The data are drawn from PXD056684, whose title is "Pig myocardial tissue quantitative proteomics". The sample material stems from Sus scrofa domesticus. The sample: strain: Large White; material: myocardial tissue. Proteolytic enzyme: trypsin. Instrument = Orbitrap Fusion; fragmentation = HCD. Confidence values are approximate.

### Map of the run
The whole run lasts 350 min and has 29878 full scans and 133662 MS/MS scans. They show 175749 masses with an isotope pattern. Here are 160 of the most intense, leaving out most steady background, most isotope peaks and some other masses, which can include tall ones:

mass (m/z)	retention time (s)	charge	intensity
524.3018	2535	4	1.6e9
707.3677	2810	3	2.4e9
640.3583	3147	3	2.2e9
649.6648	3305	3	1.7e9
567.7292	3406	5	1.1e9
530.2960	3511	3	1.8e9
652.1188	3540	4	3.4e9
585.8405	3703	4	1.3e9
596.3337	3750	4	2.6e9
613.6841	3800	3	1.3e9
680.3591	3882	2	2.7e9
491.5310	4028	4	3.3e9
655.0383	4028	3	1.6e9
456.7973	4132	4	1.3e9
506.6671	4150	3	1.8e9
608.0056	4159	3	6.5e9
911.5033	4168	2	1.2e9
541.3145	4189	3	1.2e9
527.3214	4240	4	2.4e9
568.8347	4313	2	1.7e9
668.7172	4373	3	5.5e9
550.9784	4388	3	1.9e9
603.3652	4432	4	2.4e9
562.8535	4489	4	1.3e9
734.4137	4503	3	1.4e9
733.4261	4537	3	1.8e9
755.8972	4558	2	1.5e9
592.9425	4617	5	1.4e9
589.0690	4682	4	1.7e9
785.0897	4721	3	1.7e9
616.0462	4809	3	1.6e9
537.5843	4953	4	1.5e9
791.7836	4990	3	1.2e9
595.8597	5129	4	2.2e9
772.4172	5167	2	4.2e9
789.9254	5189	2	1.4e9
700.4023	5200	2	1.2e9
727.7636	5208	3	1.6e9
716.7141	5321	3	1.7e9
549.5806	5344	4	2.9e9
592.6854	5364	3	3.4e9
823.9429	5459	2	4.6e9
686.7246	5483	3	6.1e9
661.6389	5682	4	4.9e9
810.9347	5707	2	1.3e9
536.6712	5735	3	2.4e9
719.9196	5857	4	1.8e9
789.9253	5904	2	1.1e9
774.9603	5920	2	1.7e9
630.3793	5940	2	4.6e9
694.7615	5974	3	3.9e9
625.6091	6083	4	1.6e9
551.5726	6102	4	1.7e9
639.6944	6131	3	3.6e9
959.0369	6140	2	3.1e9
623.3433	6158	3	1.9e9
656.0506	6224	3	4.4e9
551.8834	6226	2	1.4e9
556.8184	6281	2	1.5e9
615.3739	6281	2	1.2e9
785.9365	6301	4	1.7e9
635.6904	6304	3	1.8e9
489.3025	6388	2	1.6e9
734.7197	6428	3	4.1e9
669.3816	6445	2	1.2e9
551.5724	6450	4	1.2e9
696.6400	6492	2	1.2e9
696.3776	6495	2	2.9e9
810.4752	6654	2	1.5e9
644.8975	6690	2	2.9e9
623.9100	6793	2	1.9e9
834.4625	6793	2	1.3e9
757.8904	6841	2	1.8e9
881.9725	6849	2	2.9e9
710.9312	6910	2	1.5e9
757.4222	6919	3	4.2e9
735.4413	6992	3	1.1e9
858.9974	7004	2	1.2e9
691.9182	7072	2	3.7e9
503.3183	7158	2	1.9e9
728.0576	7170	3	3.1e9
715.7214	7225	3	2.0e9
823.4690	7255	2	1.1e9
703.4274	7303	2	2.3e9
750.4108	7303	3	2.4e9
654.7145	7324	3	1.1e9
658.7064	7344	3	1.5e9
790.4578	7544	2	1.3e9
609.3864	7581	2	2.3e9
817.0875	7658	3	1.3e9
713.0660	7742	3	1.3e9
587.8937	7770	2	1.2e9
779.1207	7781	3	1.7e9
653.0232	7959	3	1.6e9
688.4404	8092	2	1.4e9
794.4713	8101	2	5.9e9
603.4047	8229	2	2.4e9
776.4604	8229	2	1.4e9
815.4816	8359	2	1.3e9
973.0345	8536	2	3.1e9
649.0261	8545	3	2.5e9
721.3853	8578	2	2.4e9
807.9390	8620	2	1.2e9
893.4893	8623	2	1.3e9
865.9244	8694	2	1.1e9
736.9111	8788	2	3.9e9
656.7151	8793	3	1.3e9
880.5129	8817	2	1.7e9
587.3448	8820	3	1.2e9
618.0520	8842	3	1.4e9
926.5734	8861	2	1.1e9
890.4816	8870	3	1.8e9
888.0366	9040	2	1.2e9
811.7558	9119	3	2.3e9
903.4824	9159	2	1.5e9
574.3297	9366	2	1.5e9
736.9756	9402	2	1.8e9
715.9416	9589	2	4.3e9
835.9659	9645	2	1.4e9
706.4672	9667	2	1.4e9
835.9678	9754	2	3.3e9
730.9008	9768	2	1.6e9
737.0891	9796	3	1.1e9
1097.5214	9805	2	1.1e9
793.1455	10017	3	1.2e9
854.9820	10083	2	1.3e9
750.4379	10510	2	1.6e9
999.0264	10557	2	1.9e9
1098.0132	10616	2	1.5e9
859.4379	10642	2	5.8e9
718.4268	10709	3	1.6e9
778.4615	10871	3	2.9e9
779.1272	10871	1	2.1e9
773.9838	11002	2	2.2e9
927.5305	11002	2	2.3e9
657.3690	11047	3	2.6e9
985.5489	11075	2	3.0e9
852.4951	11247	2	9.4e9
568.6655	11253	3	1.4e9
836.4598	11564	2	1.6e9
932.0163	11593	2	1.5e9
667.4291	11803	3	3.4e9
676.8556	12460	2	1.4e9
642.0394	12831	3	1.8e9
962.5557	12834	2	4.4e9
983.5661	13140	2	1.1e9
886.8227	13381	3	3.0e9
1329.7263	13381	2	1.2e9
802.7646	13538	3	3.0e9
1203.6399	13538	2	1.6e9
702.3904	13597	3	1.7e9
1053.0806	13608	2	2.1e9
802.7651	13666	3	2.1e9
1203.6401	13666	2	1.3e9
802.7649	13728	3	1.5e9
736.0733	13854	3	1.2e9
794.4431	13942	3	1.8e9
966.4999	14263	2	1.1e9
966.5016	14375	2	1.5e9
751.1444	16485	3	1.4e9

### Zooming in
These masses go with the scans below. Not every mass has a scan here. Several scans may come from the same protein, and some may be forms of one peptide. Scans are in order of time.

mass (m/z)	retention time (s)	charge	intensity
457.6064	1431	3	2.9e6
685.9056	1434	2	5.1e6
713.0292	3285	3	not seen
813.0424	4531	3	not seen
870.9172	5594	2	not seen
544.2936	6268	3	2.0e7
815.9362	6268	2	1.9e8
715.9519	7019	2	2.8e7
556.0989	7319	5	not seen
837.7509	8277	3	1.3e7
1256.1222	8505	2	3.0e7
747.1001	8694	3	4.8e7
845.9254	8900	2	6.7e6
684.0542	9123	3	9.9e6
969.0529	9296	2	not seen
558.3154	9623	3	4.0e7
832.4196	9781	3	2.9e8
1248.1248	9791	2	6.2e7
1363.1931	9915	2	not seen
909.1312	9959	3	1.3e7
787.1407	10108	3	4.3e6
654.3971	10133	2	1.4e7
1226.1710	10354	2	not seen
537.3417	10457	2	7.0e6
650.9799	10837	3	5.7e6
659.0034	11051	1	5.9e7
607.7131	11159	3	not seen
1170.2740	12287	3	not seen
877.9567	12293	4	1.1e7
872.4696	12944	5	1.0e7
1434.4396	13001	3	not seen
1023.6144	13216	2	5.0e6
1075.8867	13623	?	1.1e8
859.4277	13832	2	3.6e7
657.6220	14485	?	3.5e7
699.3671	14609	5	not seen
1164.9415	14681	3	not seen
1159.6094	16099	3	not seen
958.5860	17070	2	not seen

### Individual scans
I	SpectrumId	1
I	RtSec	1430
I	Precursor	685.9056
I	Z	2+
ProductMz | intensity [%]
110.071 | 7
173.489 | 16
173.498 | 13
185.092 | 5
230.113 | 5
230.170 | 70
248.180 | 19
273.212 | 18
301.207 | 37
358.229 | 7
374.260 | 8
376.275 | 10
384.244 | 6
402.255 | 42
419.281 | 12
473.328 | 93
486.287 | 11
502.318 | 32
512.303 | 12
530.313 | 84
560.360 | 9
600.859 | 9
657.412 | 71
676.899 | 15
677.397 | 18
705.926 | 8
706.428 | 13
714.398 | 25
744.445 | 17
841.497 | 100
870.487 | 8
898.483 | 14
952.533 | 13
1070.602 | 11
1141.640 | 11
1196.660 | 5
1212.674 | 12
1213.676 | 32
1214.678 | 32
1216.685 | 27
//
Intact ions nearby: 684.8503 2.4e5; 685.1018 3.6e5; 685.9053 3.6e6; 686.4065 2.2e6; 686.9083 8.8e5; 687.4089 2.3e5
Assigned peaks: 185.092: internal PS | 230.113: internal TQ | 230.170: whole tag | 273.212: a1 | 301.207: b1 | 374.260: a2 | 376.275: y1 | 384.244: b2-H2O | 402.255: b2 | 473.328: y2 | 502.318: a3 | 512.303: b3-H2O | 530.313: b3 | 560.360: y3 | 657.412: y4 | 676.899: parent-H2O(2+) | 677.397: parent-NH3(2+) | 714.398: b5 | 744.445: y5 | 841.497: y6 | 870.487: a7 | 898.483: b7 | 952.533: y7-NH3 | 1070.602: y8
First choice: [+229.1629]-ATQPSPSPK[+229.1629]
Confidence: high, 99%
Alternative assignments: none close
Protein: ATP synthase subunit beta (ATP5F1B, K7GLT8)

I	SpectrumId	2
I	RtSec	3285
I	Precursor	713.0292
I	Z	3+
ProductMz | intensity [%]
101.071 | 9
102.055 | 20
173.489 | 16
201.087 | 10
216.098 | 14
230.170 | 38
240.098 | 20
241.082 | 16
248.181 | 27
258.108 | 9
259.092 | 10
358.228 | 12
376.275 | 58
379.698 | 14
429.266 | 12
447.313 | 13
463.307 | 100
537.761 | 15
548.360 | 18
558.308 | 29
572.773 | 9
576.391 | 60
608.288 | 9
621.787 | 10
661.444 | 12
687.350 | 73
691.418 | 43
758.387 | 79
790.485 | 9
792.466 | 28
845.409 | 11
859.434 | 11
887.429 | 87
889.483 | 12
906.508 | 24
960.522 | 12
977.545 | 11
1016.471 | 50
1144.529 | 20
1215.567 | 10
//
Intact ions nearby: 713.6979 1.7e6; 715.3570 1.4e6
Assigned peaks: 101.071: Q immonium | 102.055: E immonium | 201.087: internal AE | 216.098: internal QS | 230.170: whole tag | 240.098: internal EQ-H2O | 241.082: internal EE-H2O | 258.108: internal EQ | 259.092: internal EE | 358.228: b1 | 376.275: y1 | 429.266: b2 | 463.307: y2 | 558.308: b3 | 576.391: y3 | 687.350: b4 | 691.418: y4 | 758.387: b5 | 792.466: y5 | 859.434: a6 | 887.429: b6 | 889.483: y6-NH3 | 906.508: y6 | 1016.471: b7 | 1144.529: b8
First choice: [+229.1629]-QAEEAEEQSNTN[+0.9840]LSK[+229.1629]
Confidence: high, 99%
Alternative assignments: none close
Protein: Myosin-2 (MYH2, Q9TV63)

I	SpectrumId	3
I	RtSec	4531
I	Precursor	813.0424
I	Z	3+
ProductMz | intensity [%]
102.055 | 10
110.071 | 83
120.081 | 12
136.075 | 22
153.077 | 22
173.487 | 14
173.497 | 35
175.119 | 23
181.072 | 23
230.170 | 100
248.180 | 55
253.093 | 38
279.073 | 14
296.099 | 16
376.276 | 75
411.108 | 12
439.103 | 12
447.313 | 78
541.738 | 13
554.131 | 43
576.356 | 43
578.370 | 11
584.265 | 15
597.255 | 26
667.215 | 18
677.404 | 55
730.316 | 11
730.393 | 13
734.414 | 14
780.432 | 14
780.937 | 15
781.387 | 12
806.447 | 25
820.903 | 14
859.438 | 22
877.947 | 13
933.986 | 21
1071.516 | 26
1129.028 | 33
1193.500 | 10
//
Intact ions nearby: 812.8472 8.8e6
Assigned peaks: 102.055: E immonium | 110.071: H immonium | 136.075: Y immonium | 230.170: whole tag | 253.093: b2 | 376.276: y1 | 584.265: b9(2+) | 730.316: b11(2+)
First choice: HDC[+57.0215]DLLREQYEEEQESK[+229.1629]
Confidence: medium, 75%
Alternative assignments: none of these (very low, 25%)
Protein: Myosin-2 (MYH2, Q9TV63), if the peptide is right

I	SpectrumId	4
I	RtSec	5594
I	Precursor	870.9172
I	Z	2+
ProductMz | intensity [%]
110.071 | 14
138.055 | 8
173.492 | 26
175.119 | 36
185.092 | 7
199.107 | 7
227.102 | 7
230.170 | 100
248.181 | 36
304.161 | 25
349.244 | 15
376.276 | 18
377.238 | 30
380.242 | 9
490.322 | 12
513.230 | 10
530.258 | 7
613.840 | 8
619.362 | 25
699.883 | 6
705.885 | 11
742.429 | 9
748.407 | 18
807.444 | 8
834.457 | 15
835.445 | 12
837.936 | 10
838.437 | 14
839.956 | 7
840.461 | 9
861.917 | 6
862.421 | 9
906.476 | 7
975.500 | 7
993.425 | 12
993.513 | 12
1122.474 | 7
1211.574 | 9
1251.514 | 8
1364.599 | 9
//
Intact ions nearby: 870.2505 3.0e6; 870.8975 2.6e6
Assigned peaks: 175.119: y1 | 185.092: internal SP | 199.107: internal PE-CO | 227.102: internal PE | 230.170: whole tag | 304.161: y2 | 349.244: a1 | 377.238: b1 | 490.322: b2 | 513.230: y4-NH3 | 530.258: y4 | 619.362: b3 | 748.407: b4 | 807.444: a5 | 835.445: b5 | 861.917: parent-H2O(2+) | 862.421: parent-H2O(2+) M+1 | 906.476: b6 | 975.500: b7-H2O | 993.425: y9 | 993.513: b7 | 1122.474: y10 | 1211.574: b9 | 1251.514: y11 | 1364.599: y12
First choice: [+229.1629]-FLEESASMSPEER
Confidence: high, 99%
Alternative assignments: none close
Protein: Ubiquitin carboxyl-terminal hydrolase (A0A8D1NJ34)

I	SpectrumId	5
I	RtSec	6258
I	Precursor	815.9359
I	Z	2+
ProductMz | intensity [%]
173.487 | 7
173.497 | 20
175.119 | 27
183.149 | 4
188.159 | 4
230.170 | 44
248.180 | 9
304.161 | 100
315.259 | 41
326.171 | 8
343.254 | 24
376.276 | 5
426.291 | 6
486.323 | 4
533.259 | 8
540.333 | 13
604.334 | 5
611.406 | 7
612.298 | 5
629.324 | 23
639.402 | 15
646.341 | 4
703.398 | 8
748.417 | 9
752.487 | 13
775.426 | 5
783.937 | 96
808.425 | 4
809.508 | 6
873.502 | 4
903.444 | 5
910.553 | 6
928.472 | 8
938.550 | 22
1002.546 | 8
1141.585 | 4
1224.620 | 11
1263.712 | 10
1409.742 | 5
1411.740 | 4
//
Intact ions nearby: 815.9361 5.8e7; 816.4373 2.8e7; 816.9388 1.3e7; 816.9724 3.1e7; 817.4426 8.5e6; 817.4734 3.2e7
Assigned peaks: 175.119: y1 | 230.170: whole tag | 304.161: y2 | 315.259: a1 | 326.171: internal PID | 343.254: b1 | 426.291: b2-CH4SO | 540.333: b3-CH4SO | 604.334: b3 | 612.298: y5-NH3 | 629.324: y5 | 639.402: b4-CH4SO | 703.398: b4 | 752.487: b5-CH4SO | 783.937: parent-CH4SO(2+) | 809.508: b6-CH4SO | 873.502: b6 | 928.472: y8 | 938.550: b7-CH4SO | 1002.546: b7 | 1141.585: y10 | 1224.620: y11-CH4SO | 1263.712: b10-CH4SO
First choice: [+229.1629]-IM[+15.9949]NVIGEPIDER
Confidence: high, 99%
Alternative assignments: none close
Protein: ATP synthase subunit beta (ATP5F1B, K7GLT8)

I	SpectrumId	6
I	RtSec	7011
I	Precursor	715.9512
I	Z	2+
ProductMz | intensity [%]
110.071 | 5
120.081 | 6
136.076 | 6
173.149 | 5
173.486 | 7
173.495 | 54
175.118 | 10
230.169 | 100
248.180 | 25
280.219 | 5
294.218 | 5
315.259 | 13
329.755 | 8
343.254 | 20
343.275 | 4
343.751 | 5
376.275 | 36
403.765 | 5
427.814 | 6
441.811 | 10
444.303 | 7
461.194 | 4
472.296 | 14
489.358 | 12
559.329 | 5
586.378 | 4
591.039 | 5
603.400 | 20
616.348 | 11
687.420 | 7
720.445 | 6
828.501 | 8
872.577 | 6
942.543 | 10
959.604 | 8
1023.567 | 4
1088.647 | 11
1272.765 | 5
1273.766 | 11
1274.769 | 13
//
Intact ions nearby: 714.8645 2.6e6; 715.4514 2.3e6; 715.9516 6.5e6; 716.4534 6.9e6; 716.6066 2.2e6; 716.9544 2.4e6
Assigned peaks: 230.169: whole tag | 315.259: a1 | 343.254: b1 | 376.275: y1 | 444.303: a2 | 472.296: b2 | 489.358: y2 | 559.329: b3 | 586.378: y3-NH3 | 603.400: y3 | 616.348: b4 | 828.501: b6 | 872.577: y6 | 942.543: b7 | 959.604: y7 | 1088.647: y8
First choice: [+229.1629]-IESGVINLK[+229.1629]
Confidence: high, 99%
Alternative assignments: none close
Protein: ATP synthase subunit beta (ATP5F1B, K7GLT8)

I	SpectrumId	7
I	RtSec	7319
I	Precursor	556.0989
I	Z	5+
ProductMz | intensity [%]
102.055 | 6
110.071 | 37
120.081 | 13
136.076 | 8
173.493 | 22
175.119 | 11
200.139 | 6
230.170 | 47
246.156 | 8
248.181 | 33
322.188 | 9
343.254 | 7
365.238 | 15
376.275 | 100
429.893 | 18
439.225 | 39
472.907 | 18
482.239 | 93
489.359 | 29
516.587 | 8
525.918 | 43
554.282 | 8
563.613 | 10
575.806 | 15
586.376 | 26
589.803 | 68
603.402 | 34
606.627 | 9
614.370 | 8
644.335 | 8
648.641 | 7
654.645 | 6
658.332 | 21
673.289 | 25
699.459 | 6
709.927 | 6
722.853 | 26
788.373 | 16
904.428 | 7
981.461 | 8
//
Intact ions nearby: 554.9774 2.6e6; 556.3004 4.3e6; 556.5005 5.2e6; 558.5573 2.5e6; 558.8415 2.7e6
Against scan 6, this peptide measures about 1345.57 Da heavier. Recurring here: that scan's y1, y2 and y3.
Assigned peaks: 102.055: E immonium | 110.071: H immonium | 136.076: Y immonium | 230.170: whole tag | 376.275: y1 | 439.225: b9(3+) | 482.239: b10(3+) | 489.359: y2 | 525.918: b11(3+) | 563.613: b12(3+) | 586.376: y3-NH3 | 589.803: b8(2+) | 603.402: y3 | 606.627: b13(3+) | 654.645: b15(3+) | 658.332: b9(2+) | 699.459: y4-NH3 | 722.853: b10(2+) | 788.373: b11(2+) | 981.461: b15(2+)
First choice: [+229.1629]-TREGNDLYHEMIESGVINLK[+229.1629]
Confidence: high, 99%
Alternative assignments: none close
Protein: ATP synthase subunit beta (ATP5F1B, K7GLT8)

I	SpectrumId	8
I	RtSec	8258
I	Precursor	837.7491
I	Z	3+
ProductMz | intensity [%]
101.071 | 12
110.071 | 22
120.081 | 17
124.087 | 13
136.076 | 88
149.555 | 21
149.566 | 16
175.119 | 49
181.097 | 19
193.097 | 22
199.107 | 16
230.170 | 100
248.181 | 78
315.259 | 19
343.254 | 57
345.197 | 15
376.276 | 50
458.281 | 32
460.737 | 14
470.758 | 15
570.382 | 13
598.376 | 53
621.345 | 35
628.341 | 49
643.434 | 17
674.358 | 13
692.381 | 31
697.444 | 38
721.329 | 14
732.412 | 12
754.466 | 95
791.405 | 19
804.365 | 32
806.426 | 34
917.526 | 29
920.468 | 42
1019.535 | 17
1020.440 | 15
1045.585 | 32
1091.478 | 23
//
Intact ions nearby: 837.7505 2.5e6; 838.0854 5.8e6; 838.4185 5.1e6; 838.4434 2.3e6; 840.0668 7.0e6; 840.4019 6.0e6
Assigned peaks: 101.071: Q immonium | 136.076: Y immonium | 175.119: y1 | 230.170: whole tag | 315.259: a1 | 343.254: b1 | 570.382: a4 | 598.376: b4 | 697.444: b5 | 721.329: y6 | 754.466: b6 | 804.365: y7-CH4SO | 917.526: b7 | 1020.440: y9-CH4SO | 1045.585: b8 | 1091.478: y10-CH4SO
First choice: [+229.1629]-IPSAVGYQPTLATDM[+15.9949]GTMQER
Confidence: fairly high, 85%
Alternative assignments: none of these (very low, 15%)
Protein: ATP synthase subunit beta (ATP5F1B, K7GLT8)

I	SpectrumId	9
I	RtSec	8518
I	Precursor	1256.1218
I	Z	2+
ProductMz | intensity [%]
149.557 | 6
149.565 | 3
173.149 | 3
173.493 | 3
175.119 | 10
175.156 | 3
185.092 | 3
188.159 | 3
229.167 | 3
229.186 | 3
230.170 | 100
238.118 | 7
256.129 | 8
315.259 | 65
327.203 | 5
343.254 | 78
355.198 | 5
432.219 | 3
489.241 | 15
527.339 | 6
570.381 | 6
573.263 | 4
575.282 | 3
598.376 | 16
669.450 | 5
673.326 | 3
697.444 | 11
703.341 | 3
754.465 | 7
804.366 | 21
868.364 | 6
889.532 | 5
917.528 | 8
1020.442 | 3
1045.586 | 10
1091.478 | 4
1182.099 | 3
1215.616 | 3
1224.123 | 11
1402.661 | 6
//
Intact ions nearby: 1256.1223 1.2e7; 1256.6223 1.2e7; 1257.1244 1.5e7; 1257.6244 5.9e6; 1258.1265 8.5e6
Same neutral mass as scan 8, in a different charge state, but 4 min later. A modification may sit on another residue here, which would move the fragments between the two sites. Recurring here: scan 8's b1, b4, b5, b6, b7, b8 and y1.
Assigned peaks: 175.119: y1 | 185.092: internal PS | 230.170: whole tag | 238.118: internal PSA-H2O | 256.129: internal PSA | 315.259: a1 | 343.254: b1 | 355.198: internal PSAV | 432.219: y3 | 527.339: b3 | 570.381: a4 | 575.282: internal PSAVGY | 598.376: b4 | 669.450: a5 | 673.326: y6-CH4SO | 697.444: b5 | 754.465: b6 | 804.366: y7-CH4SO | 868.364: y7 | 889.532: a7 | 917.528: b7 | 1020.442: y9-CH4SO | 1045.586: b8 | 1091.478: y10-CH4SO | 1224.123: parent-CH4SO(2+) | 1402.661: y13-CH4SO
First choice: [+229.1629]-IPSAVGYQPTLATDMGTM[+15.9949]QER
Confidence: low, 55%
Alternative assignments: [+229.1629]-IPSAVGYQPTLATDM[+15.9949]GTMQER (low, 45%)
These differ only in where the modification sits.
Protein: ATP synthase subunit beta (ATP5F1B, K7GLT8)

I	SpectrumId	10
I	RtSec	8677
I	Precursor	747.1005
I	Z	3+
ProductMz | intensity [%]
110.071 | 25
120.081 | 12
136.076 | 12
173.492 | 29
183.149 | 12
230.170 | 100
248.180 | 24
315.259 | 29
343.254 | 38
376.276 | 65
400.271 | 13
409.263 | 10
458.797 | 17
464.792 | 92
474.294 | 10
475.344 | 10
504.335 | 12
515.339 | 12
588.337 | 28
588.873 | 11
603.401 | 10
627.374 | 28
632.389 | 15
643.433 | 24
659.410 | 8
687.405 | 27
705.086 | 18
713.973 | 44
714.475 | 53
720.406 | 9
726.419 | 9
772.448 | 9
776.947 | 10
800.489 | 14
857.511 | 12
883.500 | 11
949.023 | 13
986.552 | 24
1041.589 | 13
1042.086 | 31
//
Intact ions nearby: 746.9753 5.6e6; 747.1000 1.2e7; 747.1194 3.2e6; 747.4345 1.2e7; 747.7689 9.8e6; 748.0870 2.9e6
Assigned peaks: 230.170: whole tag | 315.259: a1 | 343.254: b1 | 376.276: y1 | 400.271: y5(2+) | 464.792: y6(2+) | 474.294: b2 | 588.337: b3 | 627.374: y9(2+) | 643.433: y4 | 659.410: a4 | 687.405: b4 | 720.406: y11(2+) | 776.947: y12(2+) | 800.489: b5 | 857.511: b6 | 883.500: y14(2+) | 949.023: y15(2+) | 986.552: b7
First choice: [+229.1629]-IMNVIGEPIDERGPIK[+229.1629]
Confidence: high, 99%
Alternative assignments: none close
Protein: ATP synthase subunit beta (ATP5F1B, K7GLT8)

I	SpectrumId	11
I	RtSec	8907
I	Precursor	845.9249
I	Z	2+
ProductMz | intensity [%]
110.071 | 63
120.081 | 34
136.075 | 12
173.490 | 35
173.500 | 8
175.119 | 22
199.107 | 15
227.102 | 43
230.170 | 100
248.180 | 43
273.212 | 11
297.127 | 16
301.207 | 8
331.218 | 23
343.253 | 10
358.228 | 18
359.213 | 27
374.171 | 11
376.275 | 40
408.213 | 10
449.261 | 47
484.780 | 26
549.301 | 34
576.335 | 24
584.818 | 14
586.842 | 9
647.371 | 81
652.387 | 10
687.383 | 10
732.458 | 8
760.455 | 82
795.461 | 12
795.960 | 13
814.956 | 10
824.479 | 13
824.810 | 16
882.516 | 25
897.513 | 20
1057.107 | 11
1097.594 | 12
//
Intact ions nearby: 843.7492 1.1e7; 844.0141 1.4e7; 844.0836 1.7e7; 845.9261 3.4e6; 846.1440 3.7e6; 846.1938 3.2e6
Assigned peaks: 110.071: H immonium | 120.081: F immonium | 199.107: internal PE-CO | 227.102: internal PE | 230.170: whole tag | 297.127: y2 | 358.228: b1 | 374.171: internal PEF | 449.261: b6(2+) | 484.780: b7(2+) | 549.301: b8(2+) | 576.335: b3 | 584.818: b9(2+) | 647.371: b4 | 732.458: a5 | 760.455: b5 | 897.513: b6 | 1097.594: b8
First choice: [+229.1629]-QFAAIHAEAPEFM
Confidence: high, 99%
Alternative assignments: none close
Protein: ATP synthase subunit beta (ATP5F1B, K7GLT8)

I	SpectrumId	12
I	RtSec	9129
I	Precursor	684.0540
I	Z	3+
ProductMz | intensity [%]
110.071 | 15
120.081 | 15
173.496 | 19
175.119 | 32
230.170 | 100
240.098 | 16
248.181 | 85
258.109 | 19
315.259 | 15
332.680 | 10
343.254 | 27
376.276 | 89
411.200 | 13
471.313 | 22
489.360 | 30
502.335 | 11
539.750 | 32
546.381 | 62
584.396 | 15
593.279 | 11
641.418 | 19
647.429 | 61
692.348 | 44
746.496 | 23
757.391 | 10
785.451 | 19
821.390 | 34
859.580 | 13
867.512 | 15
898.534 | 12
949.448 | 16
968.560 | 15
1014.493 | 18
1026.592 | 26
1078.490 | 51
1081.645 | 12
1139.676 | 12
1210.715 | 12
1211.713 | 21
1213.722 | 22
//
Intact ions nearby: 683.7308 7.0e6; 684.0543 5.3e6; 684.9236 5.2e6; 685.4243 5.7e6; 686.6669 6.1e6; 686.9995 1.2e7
Assigned peaks: 230.170: whole tag | 376.276: y1 | 489.360: y2 | 546.381: y3 | 593.279: b3 | 647.429: y4 | 692.348: b4 | 746.496: y5 | 757.391: b5-CH4SO | 821.390: b5 | 859.580: y6 | 949.448: b6 | 1014.493: b7-CH4SO | 1078.490: b7
First choice: [+229.1629]-EM[+15.9949]SVEQEILVTGIK[+229.1629]
Confidence: high, 99%
Alternative assignments: none close
Protein: ATP synthase subunit beta (ATP5F1B, K7GLT8)

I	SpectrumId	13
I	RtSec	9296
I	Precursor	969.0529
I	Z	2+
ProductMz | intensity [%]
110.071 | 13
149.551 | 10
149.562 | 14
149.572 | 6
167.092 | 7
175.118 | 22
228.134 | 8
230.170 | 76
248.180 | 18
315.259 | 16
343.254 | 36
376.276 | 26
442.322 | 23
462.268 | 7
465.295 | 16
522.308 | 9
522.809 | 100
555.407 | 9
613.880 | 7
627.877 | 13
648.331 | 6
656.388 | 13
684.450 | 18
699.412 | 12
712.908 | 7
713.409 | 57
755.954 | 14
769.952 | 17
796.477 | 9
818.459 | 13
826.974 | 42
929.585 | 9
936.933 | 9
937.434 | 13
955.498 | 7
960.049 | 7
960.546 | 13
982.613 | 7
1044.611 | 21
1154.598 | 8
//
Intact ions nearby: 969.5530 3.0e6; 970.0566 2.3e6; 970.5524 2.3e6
Assigned peaks: 110.071: H immonium | 175.118: y1 | 230.170: whole tag | 315.259: a1 | 343.254: b1 | 442.322: b2 | 462.268: y4 | 555.407: b3 | 648.331: y6 | 684.450: b4 | 955.498: y8 | 960.049: parent-H2O(2+) | 960.546: parent-NH3(2+) | 982.613: b7 | 1154.598: y10
First choice: [+229.1629]-LVLEVAQH[+57.0215]LGESTVR
Confidence: medium, 70%
Alternative assignments: none of these (very low, 30%)
Protein: ATP synthase subunit beta (ATP5F1B, K7GLT8), if the peptide is right

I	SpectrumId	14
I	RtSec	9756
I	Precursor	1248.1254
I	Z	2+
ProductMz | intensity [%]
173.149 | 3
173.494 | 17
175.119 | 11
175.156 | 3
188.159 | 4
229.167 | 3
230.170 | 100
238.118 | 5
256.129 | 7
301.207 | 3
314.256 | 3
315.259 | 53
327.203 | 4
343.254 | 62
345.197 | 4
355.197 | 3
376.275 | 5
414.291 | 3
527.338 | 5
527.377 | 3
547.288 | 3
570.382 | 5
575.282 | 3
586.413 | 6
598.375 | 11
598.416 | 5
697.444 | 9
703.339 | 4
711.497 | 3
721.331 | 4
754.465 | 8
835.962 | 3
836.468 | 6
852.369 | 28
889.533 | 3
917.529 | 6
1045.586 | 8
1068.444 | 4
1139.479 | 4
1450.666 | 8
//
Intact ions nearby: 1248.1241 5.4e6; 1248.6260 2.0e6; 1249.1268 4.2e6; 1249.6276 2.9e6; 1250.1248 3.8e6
Relative to scan 8, the neutral mass is about 15.99 Da lighter. Shared peaks include that scan's b1, b4, b5, b6, b7, b8, y1 and y6.
Assigned peaks: 175.119: y1 | 230.170: whole tag | 238.118: internal PSA-H2O | 256.129: internal PSA | 315.259: a1 | 343.254: b1 | 355.197: internal PSAV | 527.338: b3 | 570.382: a4 | 575.282: internal PSAVGY | 598.375: b4 | 697.444: b5 | 721.331: y6 | 754.465: b6 | 852.369: y7 | 889.533: a7 | 917.529: b7 | 1045.586: b8 | 1068.444: y9 | 1139.479: y10 | 1450.666: y13
First choice: [+229.1629]-IPSAVGYQPTLATDMGTMQER
Confidence: high, 99%
Alternative assignments: none close
Protein: ATP synthase subunit beta (ATP5F1B, K7GLT8)

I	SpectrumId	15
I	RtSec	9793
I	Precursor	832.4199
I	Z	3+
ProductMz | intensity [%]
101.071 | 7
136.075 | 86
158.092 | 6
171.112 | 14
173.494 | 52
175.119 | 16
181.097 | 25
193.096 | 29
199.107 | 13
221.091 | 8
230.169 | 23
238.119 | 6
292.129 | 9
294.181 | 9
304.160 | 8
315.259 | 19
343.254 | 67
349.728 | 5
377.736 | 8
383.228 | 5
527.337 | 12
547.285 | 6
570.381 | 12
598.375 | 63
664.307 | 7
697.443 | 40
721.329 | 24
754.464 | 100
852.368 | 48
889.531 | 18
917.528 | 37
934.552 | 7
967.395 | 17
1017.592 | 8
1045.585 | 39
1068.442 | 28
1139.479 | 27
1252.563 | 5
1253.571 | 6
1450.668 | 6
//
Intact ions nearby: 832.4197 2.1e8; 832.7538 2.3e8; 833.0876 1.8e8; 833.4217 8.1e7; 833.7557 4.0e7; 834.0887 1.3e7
The same neutral mass as scan 14, at another charge. Recurring here: scan 14's b7, b8, y1, y6, y7, y9, y10 and y13.
Assigned peaks: 101.071: Q immonium | 136.075: Y immonium | 158.092: y1-NH3 | 171.112: internal AV | 175.119: y1 | 181.097: internal PT-H2O | 193.096: internal GY-CO | 199.107: internal PT | 221.091: internal GY | 230.169: whole tag | 292.129: internal YQ | 304.160: y2 | 315.259: a1 | 343.254: b1 | 383.228: internal PTLA | 527.337: b3 | 570.381: a4 | 598.375: b4 | 664.307: y5 | 697.443: b5 | 721.329: y6 | 754.464: b6 | 852.368: y7 | 889.531: a7 | 917.528: b7 | 967.395: y8 | 1017.592: a8 | 1045.585: b8 | 1068.442: y9 | 1139.479: y10 | 1252.563: y11 | 1253.571: y11 M+1 | 1450.668: y13
First choice: [+229.1629]-IPSAVGYQPTLATDMGTMQER
Confidence: high, 99%
Alternative assignments: none close
Protein: ATP synthase subunit beta (ATP5F1B, K7GLT8)

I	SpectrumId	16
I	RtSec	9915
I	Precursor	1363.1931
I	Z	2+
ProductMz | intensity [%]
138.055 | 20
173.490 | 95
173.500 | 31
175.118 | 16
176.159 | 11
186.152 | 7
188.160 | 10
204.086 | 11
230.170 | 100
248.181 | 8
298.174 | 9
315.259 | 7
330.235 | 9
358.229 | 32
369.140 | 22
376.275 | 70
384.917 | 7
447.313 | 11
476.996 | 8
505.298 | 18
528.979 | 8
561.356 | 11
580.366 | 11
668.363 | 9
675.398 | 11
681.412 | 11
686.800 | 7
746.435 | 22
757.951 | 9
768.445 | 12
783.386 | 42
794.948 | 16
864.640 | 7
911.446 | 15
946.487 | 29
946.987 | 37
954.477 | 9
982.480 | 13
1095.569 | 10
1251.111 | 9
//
Assigned peaks: 230.170: whole tag | 330.235: a1 | 358.229: b1 | 376.275: y1 | 447.313: y2 | 505.298: b2 | 561.356: y3 | 668.363: b3 | 675.398: y4 | 746.435: y5 | 783.386: b4 | 911.446: b5 | 982.480: b6 | 1095.569: b7
First choice: [+229.1629]-QFYDQALQQAIVDDDANNAK[+229.1629]
Confidence: high, 99%
Alternative assignments: none close
Protein: Tetraspanin (CD81, A0A0B8RTU9)

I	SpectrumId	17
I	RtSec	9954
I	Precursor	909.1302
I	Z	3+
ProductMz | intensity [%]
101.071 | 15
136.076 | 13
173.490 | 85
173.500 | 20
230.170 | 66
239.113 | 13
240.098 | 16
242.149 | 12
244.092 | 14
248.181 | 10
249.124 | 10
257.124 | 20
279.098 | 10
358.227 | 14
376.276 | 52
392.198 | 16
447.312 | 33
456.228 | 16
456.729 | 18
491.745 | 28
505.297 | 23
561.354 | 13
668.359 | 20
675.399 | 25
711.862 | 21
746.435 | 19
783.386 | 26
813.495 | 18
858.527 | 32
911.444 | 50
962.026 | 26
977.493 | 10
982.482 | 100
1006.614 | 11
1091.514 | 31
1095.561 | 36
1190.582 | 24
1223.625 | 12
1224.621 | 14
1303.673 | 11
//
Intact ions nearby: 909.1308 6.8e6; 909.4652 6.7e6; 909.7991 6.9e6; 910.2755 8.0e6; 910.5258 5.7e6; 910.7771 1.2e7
The same neutral mass as scan 16, in a different charge state. Shared peaks include scan 16's b5, b6, b7, y1, y2, y3, y4 and y5.
Assigned peaks: 101.071: Q immonium | 136.076: Y immonium | 230.170: whole tag | 242.149: internal LQ | 244.092: internal DQ | 257.124: internal QQ | 279.098: internal YD | 358.227: b1 | 376.276: y1 | 447.312: y2 | 505.297: b2 | 561.354: y3 | 668.359: b3 | 675.399: y4 | 746.435: y5 | 783.386: b4 | 911.444: b5 | 982.482: b6 | 1091.514: y8 | 1095.561: b7 | 1190.582: y9 | 1223.625: b8 | 1224.621: b8 M+1 | 1303.673: y10
First choice: [+229.1629]-QFYDQALQQAIVDDDANNAK[+229.1629]
Confidence: high, 99%
Alternative assignments: none close
Protein: Tetraspanin (CD81, A0A0B8RTU9)

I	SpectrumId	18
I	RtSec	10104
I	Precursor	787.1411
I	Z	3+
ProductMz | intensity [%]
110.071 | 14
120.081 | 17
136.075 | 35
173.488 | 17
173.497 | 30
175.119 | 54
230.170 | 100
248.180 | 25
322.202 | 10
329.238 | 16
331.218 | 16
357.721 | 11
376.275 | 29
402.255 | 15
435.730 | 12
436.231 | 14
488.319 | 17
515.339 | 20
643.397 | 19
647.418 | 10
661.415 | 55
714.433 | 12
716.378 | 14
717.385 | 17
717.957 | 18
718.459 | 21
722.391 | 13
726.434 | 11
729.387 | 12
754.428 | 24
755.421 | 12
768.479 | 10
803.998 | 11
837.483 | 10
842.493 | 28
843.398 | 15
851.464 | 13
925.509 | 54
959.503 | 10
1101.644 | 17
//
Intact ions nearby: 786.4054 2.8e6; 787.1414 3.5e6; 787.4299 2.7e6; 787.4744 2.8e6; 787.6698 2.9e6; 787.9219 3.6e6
Assigned peaks: 175.119: y1 | 230.170: whole tag | 329.238: b1 | 661.415: b9(2+) | 717.957: b10(2+) | 718.459: b10(2+) M+1 | 726.434: a6 | 729.387: y7 | 754.428: b6 | 925.509: y9
First choice: [+229.1629]-VLD[-18.0106]SGAPIK[+229.1629]IPVGPETLGR
Confidence: very low, 35%
Alternative assignments: none of these (medium, 65%)
Protein: ATP synthase subunit beta (ATP5F1B, K7GLT8), if the peptide is right

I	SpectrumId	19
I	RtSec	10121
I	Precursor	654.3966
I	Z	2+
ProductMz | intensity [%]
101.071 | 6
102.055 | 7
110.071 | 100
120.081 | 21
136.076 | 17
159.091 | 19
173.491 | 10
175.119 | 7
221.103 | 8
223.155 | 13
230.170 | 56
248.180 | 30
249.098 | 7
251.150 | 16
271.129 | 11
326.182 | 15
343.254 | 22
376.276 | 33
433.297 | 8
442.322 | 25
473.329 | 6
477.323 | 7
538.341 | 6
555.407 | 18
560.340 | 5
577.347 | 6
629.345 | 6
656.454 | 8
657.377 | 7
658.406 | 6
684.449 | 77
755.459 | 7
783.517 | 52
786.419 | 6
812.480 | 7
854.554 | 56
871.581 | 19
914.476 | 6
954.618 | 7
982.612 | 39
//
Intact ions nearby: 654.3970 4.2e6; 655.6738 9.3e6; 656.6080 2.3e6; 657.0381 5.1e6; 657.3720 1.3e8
Assigned peaks: 101.071: Q immonium | 102.055: E immonium | 110.071: H immonium | 223.155: internal HL-CO | 230.170: whole tag | 251.150: internal HL | 326.182: y3 | 343.254: b1 | 442.322: b2 | 555.407: b3 | 560.340: b8(2+) | 656.454: a4 | 684.449: b4 | 783.517: b5 | 854.554: b6 | 954.618: a7 | 982.612: b7
First choice: [+229.1629]-LVLEVAQHLG
Confidence: high, 99%
Alternative assignments: none close
Protein: ATP synthase subunit beta (ATP5F1B, K7GLT8)

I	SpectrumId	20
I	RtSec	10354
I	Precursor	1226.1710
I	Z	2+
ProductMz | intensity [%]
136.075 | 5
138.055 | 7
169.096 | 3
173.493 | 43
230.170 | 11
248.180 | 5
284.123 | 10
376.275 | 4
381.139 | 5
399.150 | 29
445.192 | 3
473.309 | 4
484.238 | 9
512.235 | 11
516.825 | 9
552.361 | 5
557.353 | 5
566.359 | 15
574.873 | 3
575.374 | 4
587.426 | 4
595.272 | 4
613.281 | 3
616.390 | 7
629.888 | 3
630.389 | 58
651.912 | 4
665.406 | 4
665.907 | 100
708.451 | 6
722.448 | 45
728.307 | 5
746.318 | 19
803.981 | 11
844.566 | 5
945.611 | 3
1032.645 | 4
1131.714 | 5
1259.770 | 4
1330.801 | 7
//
Assigned peaks: 136.075: Y immonium | 169.096: internal PA | 230.170: whole tag | 284.123: internal PAD | 399.150: internal PADD | 445.192: y4-H2O | 512.235: internal PADDL | 587.426: b1 | 613.281: internal PADDLT | 665.907: b9(2+) | 722.448: b10(2+) | 728.307: y7-H2O | 746.318: y7 | 803.981: b11(2+) | 844.566: b4 | 945.611: b5 | 1032.645: b6 | 1131.714: b7 | 1259.770: b8 | 1330.801: b9
First choice: [+229.1629]-K[+229.1629]GSITSVQAIYVPADDLTD
Confidence: high, 99%
Alternative assignments: none close
Protein: ATP synthase subunit beta (ATP5F1B, K7GLT8)

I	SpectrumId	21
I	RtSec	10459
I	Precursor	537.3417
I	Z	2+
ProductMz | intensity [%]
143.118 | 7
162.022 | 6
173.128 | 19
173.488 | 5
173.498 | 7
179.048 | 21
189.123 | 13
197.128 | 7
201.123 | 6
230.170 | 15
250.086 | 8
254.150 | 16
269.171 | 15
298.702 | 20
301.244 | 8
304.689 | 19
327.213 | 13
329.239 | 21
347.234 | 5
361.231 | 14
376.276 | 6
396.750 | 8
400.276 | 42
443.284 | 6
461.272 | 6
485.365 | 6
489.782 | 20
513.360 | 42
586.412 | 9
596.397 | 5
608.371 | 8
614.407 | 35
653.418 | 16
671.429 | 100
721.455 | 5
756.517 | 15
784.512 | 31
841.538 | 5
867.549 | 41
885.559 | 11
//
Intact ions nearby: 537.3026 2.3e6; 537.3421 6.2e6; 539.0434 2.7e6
Assigned peaks: 173.128: internal TV-CO | 189.123: y2 | 201.123: internal TV | 230.170: whole tag | 301.244: a1 | 329.239: b1 | 400.276: b2 | 485.365: a3 | 513.360: b3 | 586.412: a4 | 596.397: b4-H2O | 614.407: b4 | 653.418: b5-H2O | 671.429: b5 | 756.517: a6 | 784.512: b6 | 867.549: b7-H2O | 885.559: b7
First choice: [+229.1629]-VALTGLTVA
Confidence: high, 99%
Alternative assignments: none close
Protein: ATP synthase subunit beta (ATP5F1B, K7GLT8)

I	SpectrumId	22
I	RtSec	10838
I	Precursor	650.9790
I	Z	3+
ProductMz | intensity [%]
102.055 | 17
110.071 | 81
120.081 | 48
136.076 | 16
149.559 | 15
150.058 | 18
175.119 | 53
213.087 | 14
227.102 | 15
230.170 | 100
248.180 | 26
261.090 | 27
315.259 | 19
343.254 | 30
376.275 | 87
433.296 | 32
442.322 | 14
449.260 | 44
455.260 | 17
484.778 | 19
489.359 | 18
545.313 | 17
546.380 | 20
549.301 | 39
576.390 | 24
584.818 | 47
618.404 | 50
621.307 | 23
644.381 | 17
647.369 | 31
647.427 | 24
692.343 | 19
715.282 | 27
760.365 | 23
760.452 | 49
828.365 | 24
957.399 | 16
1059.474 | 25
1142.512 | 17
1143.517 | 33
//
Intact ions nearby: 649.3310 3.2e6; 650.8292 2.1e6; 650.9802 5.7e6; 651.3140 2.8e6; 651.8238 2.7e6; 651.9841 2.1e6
Against scan 11, this peptide measures about 260.08 Da heavier. Recurring here: scan 11's b4, b5, b6(2+), b7(2+), b8(2+) and b9(2+).
Assigned peaks: 102.055: E immonium | 110.071: H immonium | 120.081: F immonium | 150.058: y1 | 230.170: whole tag | 261.090: y2-H2O | 449.260: b6(2+) | 484.778: b7(2+) | 549.301: b8(2+) | 584.818: b9(2+) | 647.369: b4 | 760.452: b5
First choice: [+229.1629]-QFAAIHAEAPEFMEM
Confidence: high, 99%
Alternative assignments: none close
Protein: ATP synthase subunit beta (ATP5F1B, K7GLT8)

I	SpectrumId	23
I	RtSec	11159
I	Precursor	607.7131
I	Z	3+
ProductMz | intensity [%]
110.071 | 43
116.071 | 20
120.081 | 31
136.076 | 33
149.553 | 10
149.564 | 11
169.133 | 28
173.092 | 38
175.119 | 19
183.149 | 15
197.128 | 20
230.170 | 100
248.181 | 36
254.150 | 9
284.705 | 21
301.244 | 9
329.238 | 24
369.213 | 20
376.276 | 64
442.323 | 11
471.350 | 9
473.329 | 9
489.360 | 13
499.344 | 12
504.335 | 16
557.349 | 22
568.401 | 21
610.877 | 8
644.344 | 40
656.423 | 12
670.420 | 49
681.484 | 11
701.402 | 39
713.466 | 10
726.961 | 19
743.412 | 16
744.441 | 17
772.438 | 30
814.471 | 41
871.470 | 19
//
Assigned peaks: 116.071: y1 | 173.092: y2 | 230.170: whole tag | 254.150: y3-H2O | 301.244: a1 | 329.238: b1 | 369.213: y4 | 442.323: b2 | 557.349: b3 | 568.401: internal PIK[+229.1629] | 670.420: b9(2+) | 681.484: internal PIK[+229.1629]I | 701.402: b5 | 726.961: b10(2+) | 744.441: a6 | 772.438: b6
First choice: [+229.1629]-VLDSGAPIK[+229.1629]IPVGP
Confidence: high, 99%
Alternative assignments: none close
Protein: ATP synthase subunit beta (ATP5F1B, K7GLT8)

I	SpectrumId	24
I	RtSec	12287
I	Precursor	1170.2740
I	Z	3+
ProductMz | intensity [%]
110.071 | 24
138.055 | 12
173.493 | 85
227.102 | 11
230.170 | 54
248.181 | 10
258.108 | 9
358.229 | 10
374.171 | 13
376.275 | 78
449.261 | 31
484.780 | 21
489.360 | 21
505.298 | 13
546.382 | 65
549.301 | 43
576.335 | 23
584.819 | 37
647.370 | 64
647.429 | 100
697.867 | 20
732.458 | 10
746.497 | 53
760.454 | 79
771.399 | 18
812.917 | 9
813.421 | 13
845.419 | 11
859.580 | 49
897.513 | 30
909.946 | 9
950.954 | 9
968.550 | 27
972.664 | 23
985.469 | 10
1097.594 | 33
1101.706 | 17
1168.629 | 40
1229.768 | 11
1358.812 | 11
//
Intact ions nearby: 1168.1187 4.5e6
Compared with scan 12, this peptide measures about 1458.66 Da heavier. Shared peaks include that scan's y1, y2, y3, y4, y5 and y6.
Assigned peaks: 110.071: H immonium | 227.102: internal PE | 230.170: whole tag | 258.108: internal EQ | 358.229: b1 | 374.171: internal PEF | 376.275: y1 | 449.261: b6(2+) | 484.780: b7(2+) | 489.360: y2 | 505.298: b2 | 546.382: y3 | 549.301: b8(2+) | 576.335: b3 | 584.819: b9(2+) | 647.370: b4 | 647.429: y4 | 697.867: b11(2+) | 732.458: a5 | 746.497: y5 | 760.454: b5 | 771.399: b12(2+) | 859.580: y6 | 897.513: b6 | 968.550: b7 | 972.664: y7 | 1097.594: b8 | 1101.706: y8 | 1168.629: b9 | 1229.768: y9 | 1358.812: y10
First choice: [+229.1629]-QFAAIHAEAPEFM[+15.9949]EM[+15.9949]SVEQEILVTGIK[+229.1629]
Confidence: high, 99%
Alternative assignments: none close
Protein: ATP synthase subunit beta (ATP5F1B, K7GLT8)

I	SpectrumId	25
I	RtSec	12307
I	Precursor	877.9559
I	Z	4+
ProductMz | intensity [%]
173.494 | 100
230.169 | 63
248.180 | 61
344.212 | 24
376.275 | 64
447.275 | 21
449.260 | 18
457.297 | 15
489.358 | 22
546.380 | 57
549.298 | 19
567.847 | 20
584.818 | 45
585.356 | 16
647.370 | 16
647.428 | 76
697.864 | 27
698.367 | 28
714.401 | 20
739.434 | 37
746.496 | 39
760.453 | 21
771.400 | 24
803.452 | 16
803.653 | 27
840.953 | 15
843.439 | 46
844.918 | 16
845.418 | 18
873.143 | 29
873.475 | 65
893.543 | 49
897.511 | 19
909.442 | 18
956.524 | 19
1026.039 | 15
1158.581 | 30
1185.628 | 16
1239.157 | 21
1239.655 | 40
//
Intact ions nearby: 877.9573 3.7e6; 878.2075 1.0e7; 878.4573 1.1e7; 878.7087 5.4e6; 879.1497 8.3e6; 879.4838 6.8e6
Same neutral mass as scan 24, in a different charge state and at about the same time. The peaks in common include that scan's b9(2+), b11(2+), b12(2+), y1, y2, y3, y4 and y5.
Assigned peaks: 230.169: whole tag | 376.275: y1 | 449.260: b6(2+) | 489.358: y2 | 546.380: y3 | 549.298: b8(2+) | 584.818: b9(2+) | 647.370: b4 | 647.428: y4 | 697.864: b11(2+) | 698.367: b11(2+) M+1 | 746.496: y5 | 760.453: b5 | 771.400: b12(2+) | 844.918: b13(2+) | 845.418: b13(2+) M+1 | 897.511: b6 | 909.442: b14(2+)
First choice: [+229.1629]-QFAAIHAEAPEFM[+15.9949]EM[+15.9949]SVEQEILVTGIK[+229.1629]
Confidence: high, 99%
Alternative assignments: none close
Protein: ATP synthase subunit beta (ATP5F1B, K7GLT8)

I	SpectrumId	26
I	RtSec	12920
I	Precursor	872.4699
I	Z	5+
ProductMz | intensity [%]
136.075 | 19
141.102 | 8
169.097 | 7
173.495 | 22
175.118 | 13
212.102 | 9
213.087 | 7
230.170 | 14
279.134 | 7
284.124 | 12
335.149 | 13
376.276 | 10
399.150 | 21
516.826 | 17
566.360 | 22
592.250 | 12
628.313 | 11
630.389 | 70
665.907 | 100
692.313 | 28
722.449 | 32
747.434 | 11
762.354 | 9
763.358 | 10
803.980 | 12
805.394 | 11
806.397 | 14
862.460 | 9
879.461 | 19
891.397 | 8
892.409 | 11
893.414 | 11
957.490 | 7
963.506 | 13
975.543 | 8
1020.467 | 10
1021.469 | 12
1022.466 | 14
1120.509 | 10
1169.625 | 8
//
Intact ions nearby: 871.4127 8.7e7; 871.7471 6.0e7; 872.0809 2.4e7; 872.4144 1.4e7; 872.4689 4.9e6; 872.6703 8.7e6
Assigned peaks: 136.075: Y immonium | 141.102: internal PA-CO | 169.097: internal PA | 175.118: y1 | 213.087: internal DP | 230.170: whole tag | 284.124: internal PAD | 399.150: internal PADD | 516.826: b6(2+) | 566.360: b7(2+) | 630.389: b8(2+) | 665.907: b9(2+) | 722.449: b10(2+) | 747.434: y7 | 803.980: b11(2+) | 862.460: y8 | 879.461: y16(2+) | 963.506: y18(2+) | 975.543: y9 | 1169.625: y10
First choice: [+229.1629]-K[+229.1629]GSITSVQAIYVPADDLTDPAPATTFAH[+57.0215]LDATTVLSR
Confidence: low, 40%
Alternative assignments: none of these (low, 60%)
Protein: ATP synthase subunit beta (ATP5F1B, K7GLT8), if the peptide is right

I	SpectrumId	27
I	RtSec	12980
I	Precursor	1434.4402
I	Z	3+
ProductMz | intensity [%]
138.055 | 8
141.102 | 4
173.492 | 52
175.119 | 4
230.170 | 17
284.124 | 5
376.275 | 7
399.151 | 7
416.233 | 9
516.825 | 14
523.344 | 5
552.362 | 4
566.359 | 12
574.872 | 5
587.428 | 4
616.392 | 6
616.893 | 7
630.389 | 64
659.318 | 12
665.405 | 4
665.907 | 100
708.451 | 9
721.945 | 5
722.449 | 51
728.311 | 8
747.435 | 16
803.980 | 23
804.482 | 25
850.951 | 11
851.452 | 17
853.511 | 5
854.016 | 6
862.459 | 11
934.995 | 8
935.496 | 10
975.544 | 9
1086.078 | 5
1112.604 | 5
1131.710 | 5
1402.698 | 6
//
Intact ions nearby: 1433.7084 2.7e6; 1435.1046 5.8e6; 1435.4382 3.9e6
Compared with scan 20, this peptide measures about 1849.97 Da heavier. Shared peaks include that scan's b1, b7, b9(2+), b10(2+) and b11(2+).
Assigned peaks: 175.119: y1 | 230.170: whole tag | 284.124: internal PAD | 399.151: internal PADD | 516.825: b6(2+) | 566.359: b7(2+) | 587.428: b1 | 630.389: b8(2+) | 665.907: b9(2+) | 722.449: b10(2+) | 747.435: y7 | 803.980: b11(2+) | 804.482: b11(2+) M+1 | 850.951: y16(2+) | 851.452: y16(2+) M+1 | 853.511: b12(2+) | 854.016: b12(2+) M+1 | 862.459: y8 | 934.995: y18(2+) | 935.496: y18(2+) M+1 | 975.544: y9 | 1112.604: y10 | 1131.710: b7
First choice: [+229.1629]-K[+229.1629]GSITSVQAIYVPADDLTDPAPATTFAHLDATTVLSR
Confidence: fairly high, 90%
Alternative assignments: none close
Protein: ATP synthase subunit beta (ATP5F1B, K7GLT8)

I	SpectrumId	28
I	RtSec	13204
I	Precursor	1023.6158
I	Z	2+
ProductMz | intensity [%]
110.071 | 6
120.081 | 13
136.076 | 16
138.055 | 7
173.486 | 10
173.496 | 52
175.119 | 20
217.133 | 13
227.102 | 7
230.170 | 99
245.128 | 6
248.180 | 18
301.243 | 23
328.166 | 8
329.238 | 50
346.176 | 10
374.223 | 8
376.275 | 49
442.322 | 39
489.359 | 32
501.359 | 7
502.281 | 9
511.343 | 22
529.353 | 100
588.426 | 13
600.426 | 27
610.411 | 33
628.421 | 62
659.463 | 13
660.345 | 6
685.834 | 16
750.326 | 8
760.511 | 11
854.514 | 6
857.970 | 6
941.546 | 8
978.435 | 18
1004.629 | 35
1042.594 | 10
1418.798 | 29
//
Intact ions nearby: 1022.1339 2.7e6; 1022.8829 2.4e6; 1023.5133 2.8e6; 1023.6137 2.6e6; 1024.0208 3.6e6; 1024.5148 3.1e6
Assigned peaks: 120.081: F immonium | 217.133: internal PF-CO | 227.102: internal PE | 230.170: whole tag | 245.128: internal PF | 301.243: a1 | 328.166: internal TPF-H2O | 329.238: b1 | 346.176: internal TPF | 376.275: y1 | 442.322: b2 | 489.359: y2 | 501.359: a3 | 511.343: b3-H2O | 529.353: b3 | 588.426: y3 | 600.426: a4 | 610.411: b4-H2O | 628.421: b4 | 659.463: y4 | 760.511: y5 | 854.514: b6 | 941.546: b7 | 1004.629: y7 | 1042.594: b8 | 1418.798: y11
First choice: [+229.1629]-VLSVPESTPFTAVLK[+229.1629]
Confidence: high, 99%
Alternative assignments: none close
Protein: Ubiquitin-fold modifier 1 (UFM1, A0A4X1SUI4)

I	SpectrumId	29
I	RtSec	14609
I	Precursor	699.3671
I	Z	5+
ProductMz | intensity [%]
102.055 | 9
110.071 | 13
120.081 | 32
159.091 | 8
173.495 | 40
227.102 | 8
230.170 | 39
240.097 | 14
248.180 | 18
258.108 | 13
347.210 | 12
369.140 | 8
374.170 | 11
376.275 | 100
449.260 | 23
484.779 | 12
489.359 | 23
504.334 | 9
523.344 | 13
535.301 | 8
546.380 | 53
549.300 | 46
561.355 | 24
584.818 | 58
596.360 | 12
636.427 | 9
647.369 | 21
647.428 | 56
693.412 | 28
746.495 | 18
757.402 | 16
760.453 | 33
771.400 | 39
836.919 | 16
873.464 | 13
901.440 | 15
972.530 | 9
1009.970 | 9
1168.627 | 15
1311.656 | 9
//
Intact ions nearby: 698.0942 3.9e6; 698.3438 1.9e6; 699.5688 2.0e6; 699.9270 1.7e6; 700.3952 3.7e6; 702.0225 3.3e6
Compared with scan 25, this peptide measures about 16.00 Da lighter. The peaks in common include that scan's b8(2+), b9(2+), b12(2+), y1, y2, y3, y4 and y5. Moved by the same mass, divided by the ion's charge: that scan's b13(2+) to 836.919, b14(2+) to 901.440.
Assigned peaks: 102.055: E immonium | 110.071: H immonium | 120.081: F immonium | 227.102: internal PE | 230.170: whole tag | 240.097: internal EQ-H2O | 258.108: internal EQ | 374.170: internal PEF | 376.275: y1 | 449.260: b6(2+) | 484.779: b7(2+) | 489.359: y2 | 546.380: y3 | 549.300: b8(2+) | 584.818: b9(2+) | 647.369: b4 | 647.428: y4 | 746.495: y5 | 760.453: b5 | 771.400: b12(2+) | 836.919: b13(2+) | 901.440: b14(2+) | 1009.970: b16-NH3(2+) | 1168.627: b9
First choice: [+229.1629]-QFAAIHAEAPEFMEM[+15.9949]SVEQEILVTGIK[+229.1629]
Confidence: high, 98%
Alternative assignments: none close
Protein: ATP synthase subunit beta (ATP5F1B, K7GLT8)

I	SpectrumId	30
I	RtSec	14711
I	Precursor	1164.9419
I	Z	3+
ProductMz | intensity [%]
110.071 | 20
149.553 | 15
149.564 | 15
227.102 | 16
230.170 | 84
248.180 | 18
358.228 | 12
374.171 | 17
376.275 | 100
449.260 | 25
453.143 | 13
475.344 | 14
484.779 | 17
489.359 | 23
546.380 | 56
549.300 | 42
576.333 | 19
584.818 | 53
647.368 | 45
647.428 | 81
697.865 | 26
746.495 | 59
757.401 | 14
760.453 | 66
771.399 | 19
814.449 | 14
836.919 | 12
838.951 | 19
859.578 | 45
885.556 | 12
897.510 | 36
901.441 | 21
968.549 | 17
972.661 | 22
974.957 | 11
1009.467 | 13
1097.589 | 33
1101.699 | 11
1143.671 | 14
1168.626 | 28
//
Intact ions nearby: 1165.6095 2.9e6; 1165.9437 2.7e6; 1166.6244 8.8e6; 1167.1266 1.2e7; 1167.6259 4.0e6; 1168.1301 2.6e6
Same neutral mass as scan 29, at another charge, but 2 min later. Recurring here: scan 29's b12(2+), b13(2+), b14(2+), y1, y2, y3, y4 and y5.
Assigned peaks: 110.071: H immonium | 227.102: internal PE | 230.170: whole tag | 358.228: b1 | 374.171: internal PEF | 376.275: y1 | 449.260: b6(2+) | 484.779: b7(2+) | 489.359: y2 | 546.380: y3 | 549.300: b8(2+) | 576.333: b3 | 584.818: b9(2+) | 647.368: b4 | 647.428: y4 | 697.865: b11(2+) | 746.495: y5 | 760.453: b5 | 771.399: b12(2+) | 836.919: b13(2+) | 859.578: y6 | 897.510: b6 | 901.441: b14(2+) | 968.549: b7 | 972.661: y7 | 974.957: b15(2+) | 1009.467: b16-H2O(2+) | 1097.589: b8 | 1101.699: y8 | 1168.626: b9
First choice: [+229.1629]-QFAAIHAEAPEFMEM[+15.9949]SVEQEILVTGIK[+229.1629]
Confidence: high, 98%
Alternative assignments: none close
Protein: ATP synthase subunit beta (ATP5F1B, K7GLT8)

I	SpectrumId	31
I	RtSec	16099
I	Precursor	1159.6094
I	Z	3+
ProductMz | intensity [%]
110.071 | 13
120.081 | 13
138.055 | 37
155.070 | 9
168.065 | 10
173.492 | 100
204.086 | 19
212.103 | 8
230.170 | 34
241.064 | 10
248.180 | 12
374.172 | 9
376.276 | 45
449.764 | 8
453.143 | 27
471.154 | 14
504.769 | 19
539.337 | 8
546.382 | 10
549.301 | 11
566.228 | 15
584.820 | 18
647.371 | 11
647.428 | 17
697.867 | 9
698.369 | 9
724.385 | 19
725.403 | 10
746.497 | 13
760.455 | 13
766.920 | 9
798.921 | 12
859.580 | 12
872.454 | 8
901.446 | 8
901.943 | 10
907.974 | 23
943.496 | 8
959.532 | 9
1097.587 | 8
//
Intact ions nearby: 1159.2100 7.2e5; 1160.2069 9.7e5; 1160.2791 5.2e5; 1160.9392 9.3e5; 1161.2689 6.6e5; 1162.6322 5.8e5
Relative to scan 29, this peptide measures about 15.99 Da lighter. The peaks in common include that scan's b5, b8(2+), b9(2+), b14(2+), y1, y3, y4 and y5.
Assigned peaks: 110.071: H immonium | 120.081: F immonium | 230.170: whole tag | 374.172: internal PEF | 376.276: y1 | 546.382: y3 | 549.301: b8(2+) | 584.820: b9(2+) | 647.371: b4 | 647.428: y4 | 697.867: b11(2+) | 698.369: b11(2+) M+1 | 746.497: y5 | 760.455: b5 | 859.580: y6 | 901.446: b14(2+) | 901.943: b14(2+) M+1 | 1097.587: b8
First choice: [+229.1629]-QFAAIHAEAPEFMEMSVEQEILVTGIK[+229.1629]
Confidence: fairly high, 90%
Alternative assignments: none close
Protein: ATP synthase subunit beta (ATP5F1B, K7GLT8)

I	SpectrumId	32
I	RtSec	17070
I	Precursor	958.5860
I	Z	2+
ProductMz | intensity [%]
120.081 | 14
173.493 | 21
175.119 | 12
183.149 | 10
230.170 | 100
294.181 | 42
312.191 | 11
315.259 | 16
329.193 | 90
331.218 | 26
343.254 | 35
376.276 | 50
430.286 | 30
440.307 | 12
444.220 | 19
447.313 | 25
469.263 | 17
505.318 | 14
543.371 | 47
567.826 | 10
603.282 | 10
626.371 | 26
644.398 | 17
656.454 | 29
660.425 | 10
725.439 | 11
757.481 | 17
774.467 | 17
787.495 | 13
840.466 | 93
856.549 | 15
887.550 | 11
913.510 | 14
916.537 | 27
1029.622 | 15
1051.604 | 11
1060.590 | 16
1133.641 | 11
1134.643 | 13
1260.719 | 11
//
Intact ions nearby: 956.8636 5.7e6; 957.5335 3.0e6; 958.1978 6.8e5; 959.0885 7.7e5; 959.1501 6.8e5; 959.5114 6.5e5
Assigned peaks: 230.170: whole tag | 331.218: b1 | 376.276: y1 | 430.286: b2 | 447.313: y2 | 543.371: b3 | 656.454: b4 | 660.425: y4 | 774.467: y5 | 787.495: b5 | 887.550: y6 | 916.537: b6 | 1029.622: b7 | 1260.719: y9
First choice: [+229.1629]-TVLIMELINNVAK[+229.1629]
Confidence: high, 99%
Alternative assignments: none close
Protein: ATP synthase subunit beta (ATP5F1B, K7GLT8)

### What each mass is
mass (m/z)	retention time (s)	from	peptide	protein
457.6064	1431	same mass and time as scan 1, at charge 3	[+229.1629]-ATQPSPSPK[+229.1629]	ATP5F1B
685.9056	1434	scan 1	[+229.1629]-ATQPSPSPK[+229.1629]	ATP5F1B
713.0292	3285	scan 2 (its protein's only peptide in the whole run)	[+229.1629]-QAEEAEEQSNTN[+0.9840]LSK[+229.1629]	MYH2 (rests on one peptide)
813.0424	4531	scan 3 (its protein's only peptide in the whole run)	HDC[+57.0215]DLLREQYEEEQESK[+229.1629] (uncertain)	MYH2, if the peptide is right (rests on one peptide)
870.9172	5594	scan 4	[+229.1629]-FLEESASMSPEER	Ubiquitin carboxyl-terminal hydrolase (A0A8D1NJ34)
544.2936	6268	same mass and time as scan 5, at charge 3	[+229.1629]-IM[+15.9949]NVIGEPIDER	ATP5F1B
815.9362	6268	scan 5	[+229.1629]-IM[+15.9949]NVIGEPIDER	ATP5F1B
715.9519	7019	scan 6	[+229.1629]-IESGVINLK[+229.1629]	ATP5F1B
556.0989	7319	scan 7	[+229.1629]-TREGNDLYHEMIESGVINLK[+229.1629]	ATP5F1B
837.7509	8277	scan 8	[+229.1629]-IPSAVGYQPTLATDM[+15.9949]GTMQER	ATP5F1B
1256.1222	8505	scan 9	[+229.1629]-IPSAVGYQPTLATDMGTM[+15.9949]QER (site uncertain)	ATP5F1B
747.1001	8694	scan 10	[+229.1629]-IMNVIGEPIDERGPIK[+229.1629]	ATP5F1B
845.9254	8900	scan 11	[+229.1629]-QFAAIHAEAPEFM	ATP5F1B
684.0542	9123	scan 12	[+229.1629]-EM[+15.9949]SVEQEILVTGIK[+229.1629]	ATP5F1B
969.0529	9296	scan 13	[+229.1629]-LVLEVAQH[+57.0215]LGESTVR (uncertain)	ATP5F1B, if the peptide is right
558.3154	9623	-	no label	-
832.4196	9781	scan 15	[+229.1629]-IPSAVGYQPTLATDMGTMQER	ATP5F1B
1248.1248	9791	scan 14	[+229.1629]-IPSAVGYQPTLATDMGTMQER	ATP5F1B
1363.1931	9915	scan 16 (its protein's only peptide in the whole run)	[+229.1629]-QFYDQALQQAIVDDDANNAK[+229.1629]	CD81 (rests on one peptide)
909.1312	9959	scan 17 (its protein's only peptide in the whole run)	[+229.1629]-QFYDQALQQAIVDDDANNAK[+229.1629]	CD81 (rests on one peptide)
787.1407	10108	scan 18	[+229.1629]-VLD[-18.0106]SGAPIK[+229.1629]IPVGPETLGR (only a guess)	ATP5F1B, if the peptide is right
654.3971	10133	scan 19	[+229.1629]-LVLEVAQHLG	ATP5F1B
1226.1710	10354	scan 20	[+229.1629]-K[+229.1629]GSITSVQAIYVPADDLTD	ATP5F1B
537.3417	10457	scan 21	[+229.1629]-VALTGLTVA	ATP5F1B
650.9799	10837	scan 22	[+229.1629]-QFAAIHAEAPEFMEM	ATP5F1B
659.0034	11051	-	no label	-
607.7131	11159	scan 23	[+229.1629]-VLDSGAPIK[+229.1629]IPVGP	ATP5F1B
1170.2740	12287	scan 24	[+229.1629]-QFAAIHAEAPEFM[+15.9949]EM[+15.9949]SVEQEILVTGIK[+229.1629]	ATP5F1B
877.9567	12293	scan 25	[+229.1629]-QFAAIHAEAPEFM[+15.9949]EM[+15.9949]SVEQEILVTGIK[+229.1629]	ATP5F1B
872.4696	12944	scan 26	[+229.1629]-K[+229.1629]GSITSVQAIYVPADDLTDPAPATTFAH[+57.0215]LDATTVLSR (only a guess)	ATP5F1B, if the peptide is right
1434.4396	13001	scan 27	[+229.1629]-K[+229.1629]GSITSVQAIYVPADDLTDPAPATTFAHLDATTVLSR	ATP5F1B
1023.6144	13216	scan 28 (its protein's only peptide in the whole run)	[+229.1629]-VLSVPESTPFTAVLK[+229.1629]	UFM1 (rests on one peptide)
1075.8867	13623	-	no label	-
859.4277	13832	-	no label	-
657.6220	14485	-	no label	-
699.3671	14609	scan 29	[+229.1629]-QFAAIHAEAPEFMEM[+15.9949]SVEQEILVTGIK[+229.1629]	ATP5F1B
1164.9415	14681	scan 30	[+229.1629]-QFAAIHAEAPEFMEM[+15.9949]SVEQEILVTGIK[+229.1629]	ATP5F1B
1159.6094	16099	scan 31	[+229.1629]-QFAAIHAEAPEFMEMSVEQEILVTGIK[+229.1629]	ATP5F1B
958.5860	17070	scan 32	[+229.1629]-TVLIMELINNVAK[+229.1629]	ATP5F1B

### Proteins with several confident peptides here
- Scans 1, 5, 6, 7, 8, 9, 10, 11, 12, 14, 15, 19, 20, 21, 22, 23, 24, 25, 27, 29, 30, 31 and 32: 16 peptides of ATP synthase subunit beta (ATP5F1B, K7GLT8). These scans cover residues 89-97, 137-146, 167-180, 186-201, 204-230, 255-267, 282-301, 324-332, 367-387 and 393-429 of its 570 residues. Scans 13, 18 and 26 may belong here too.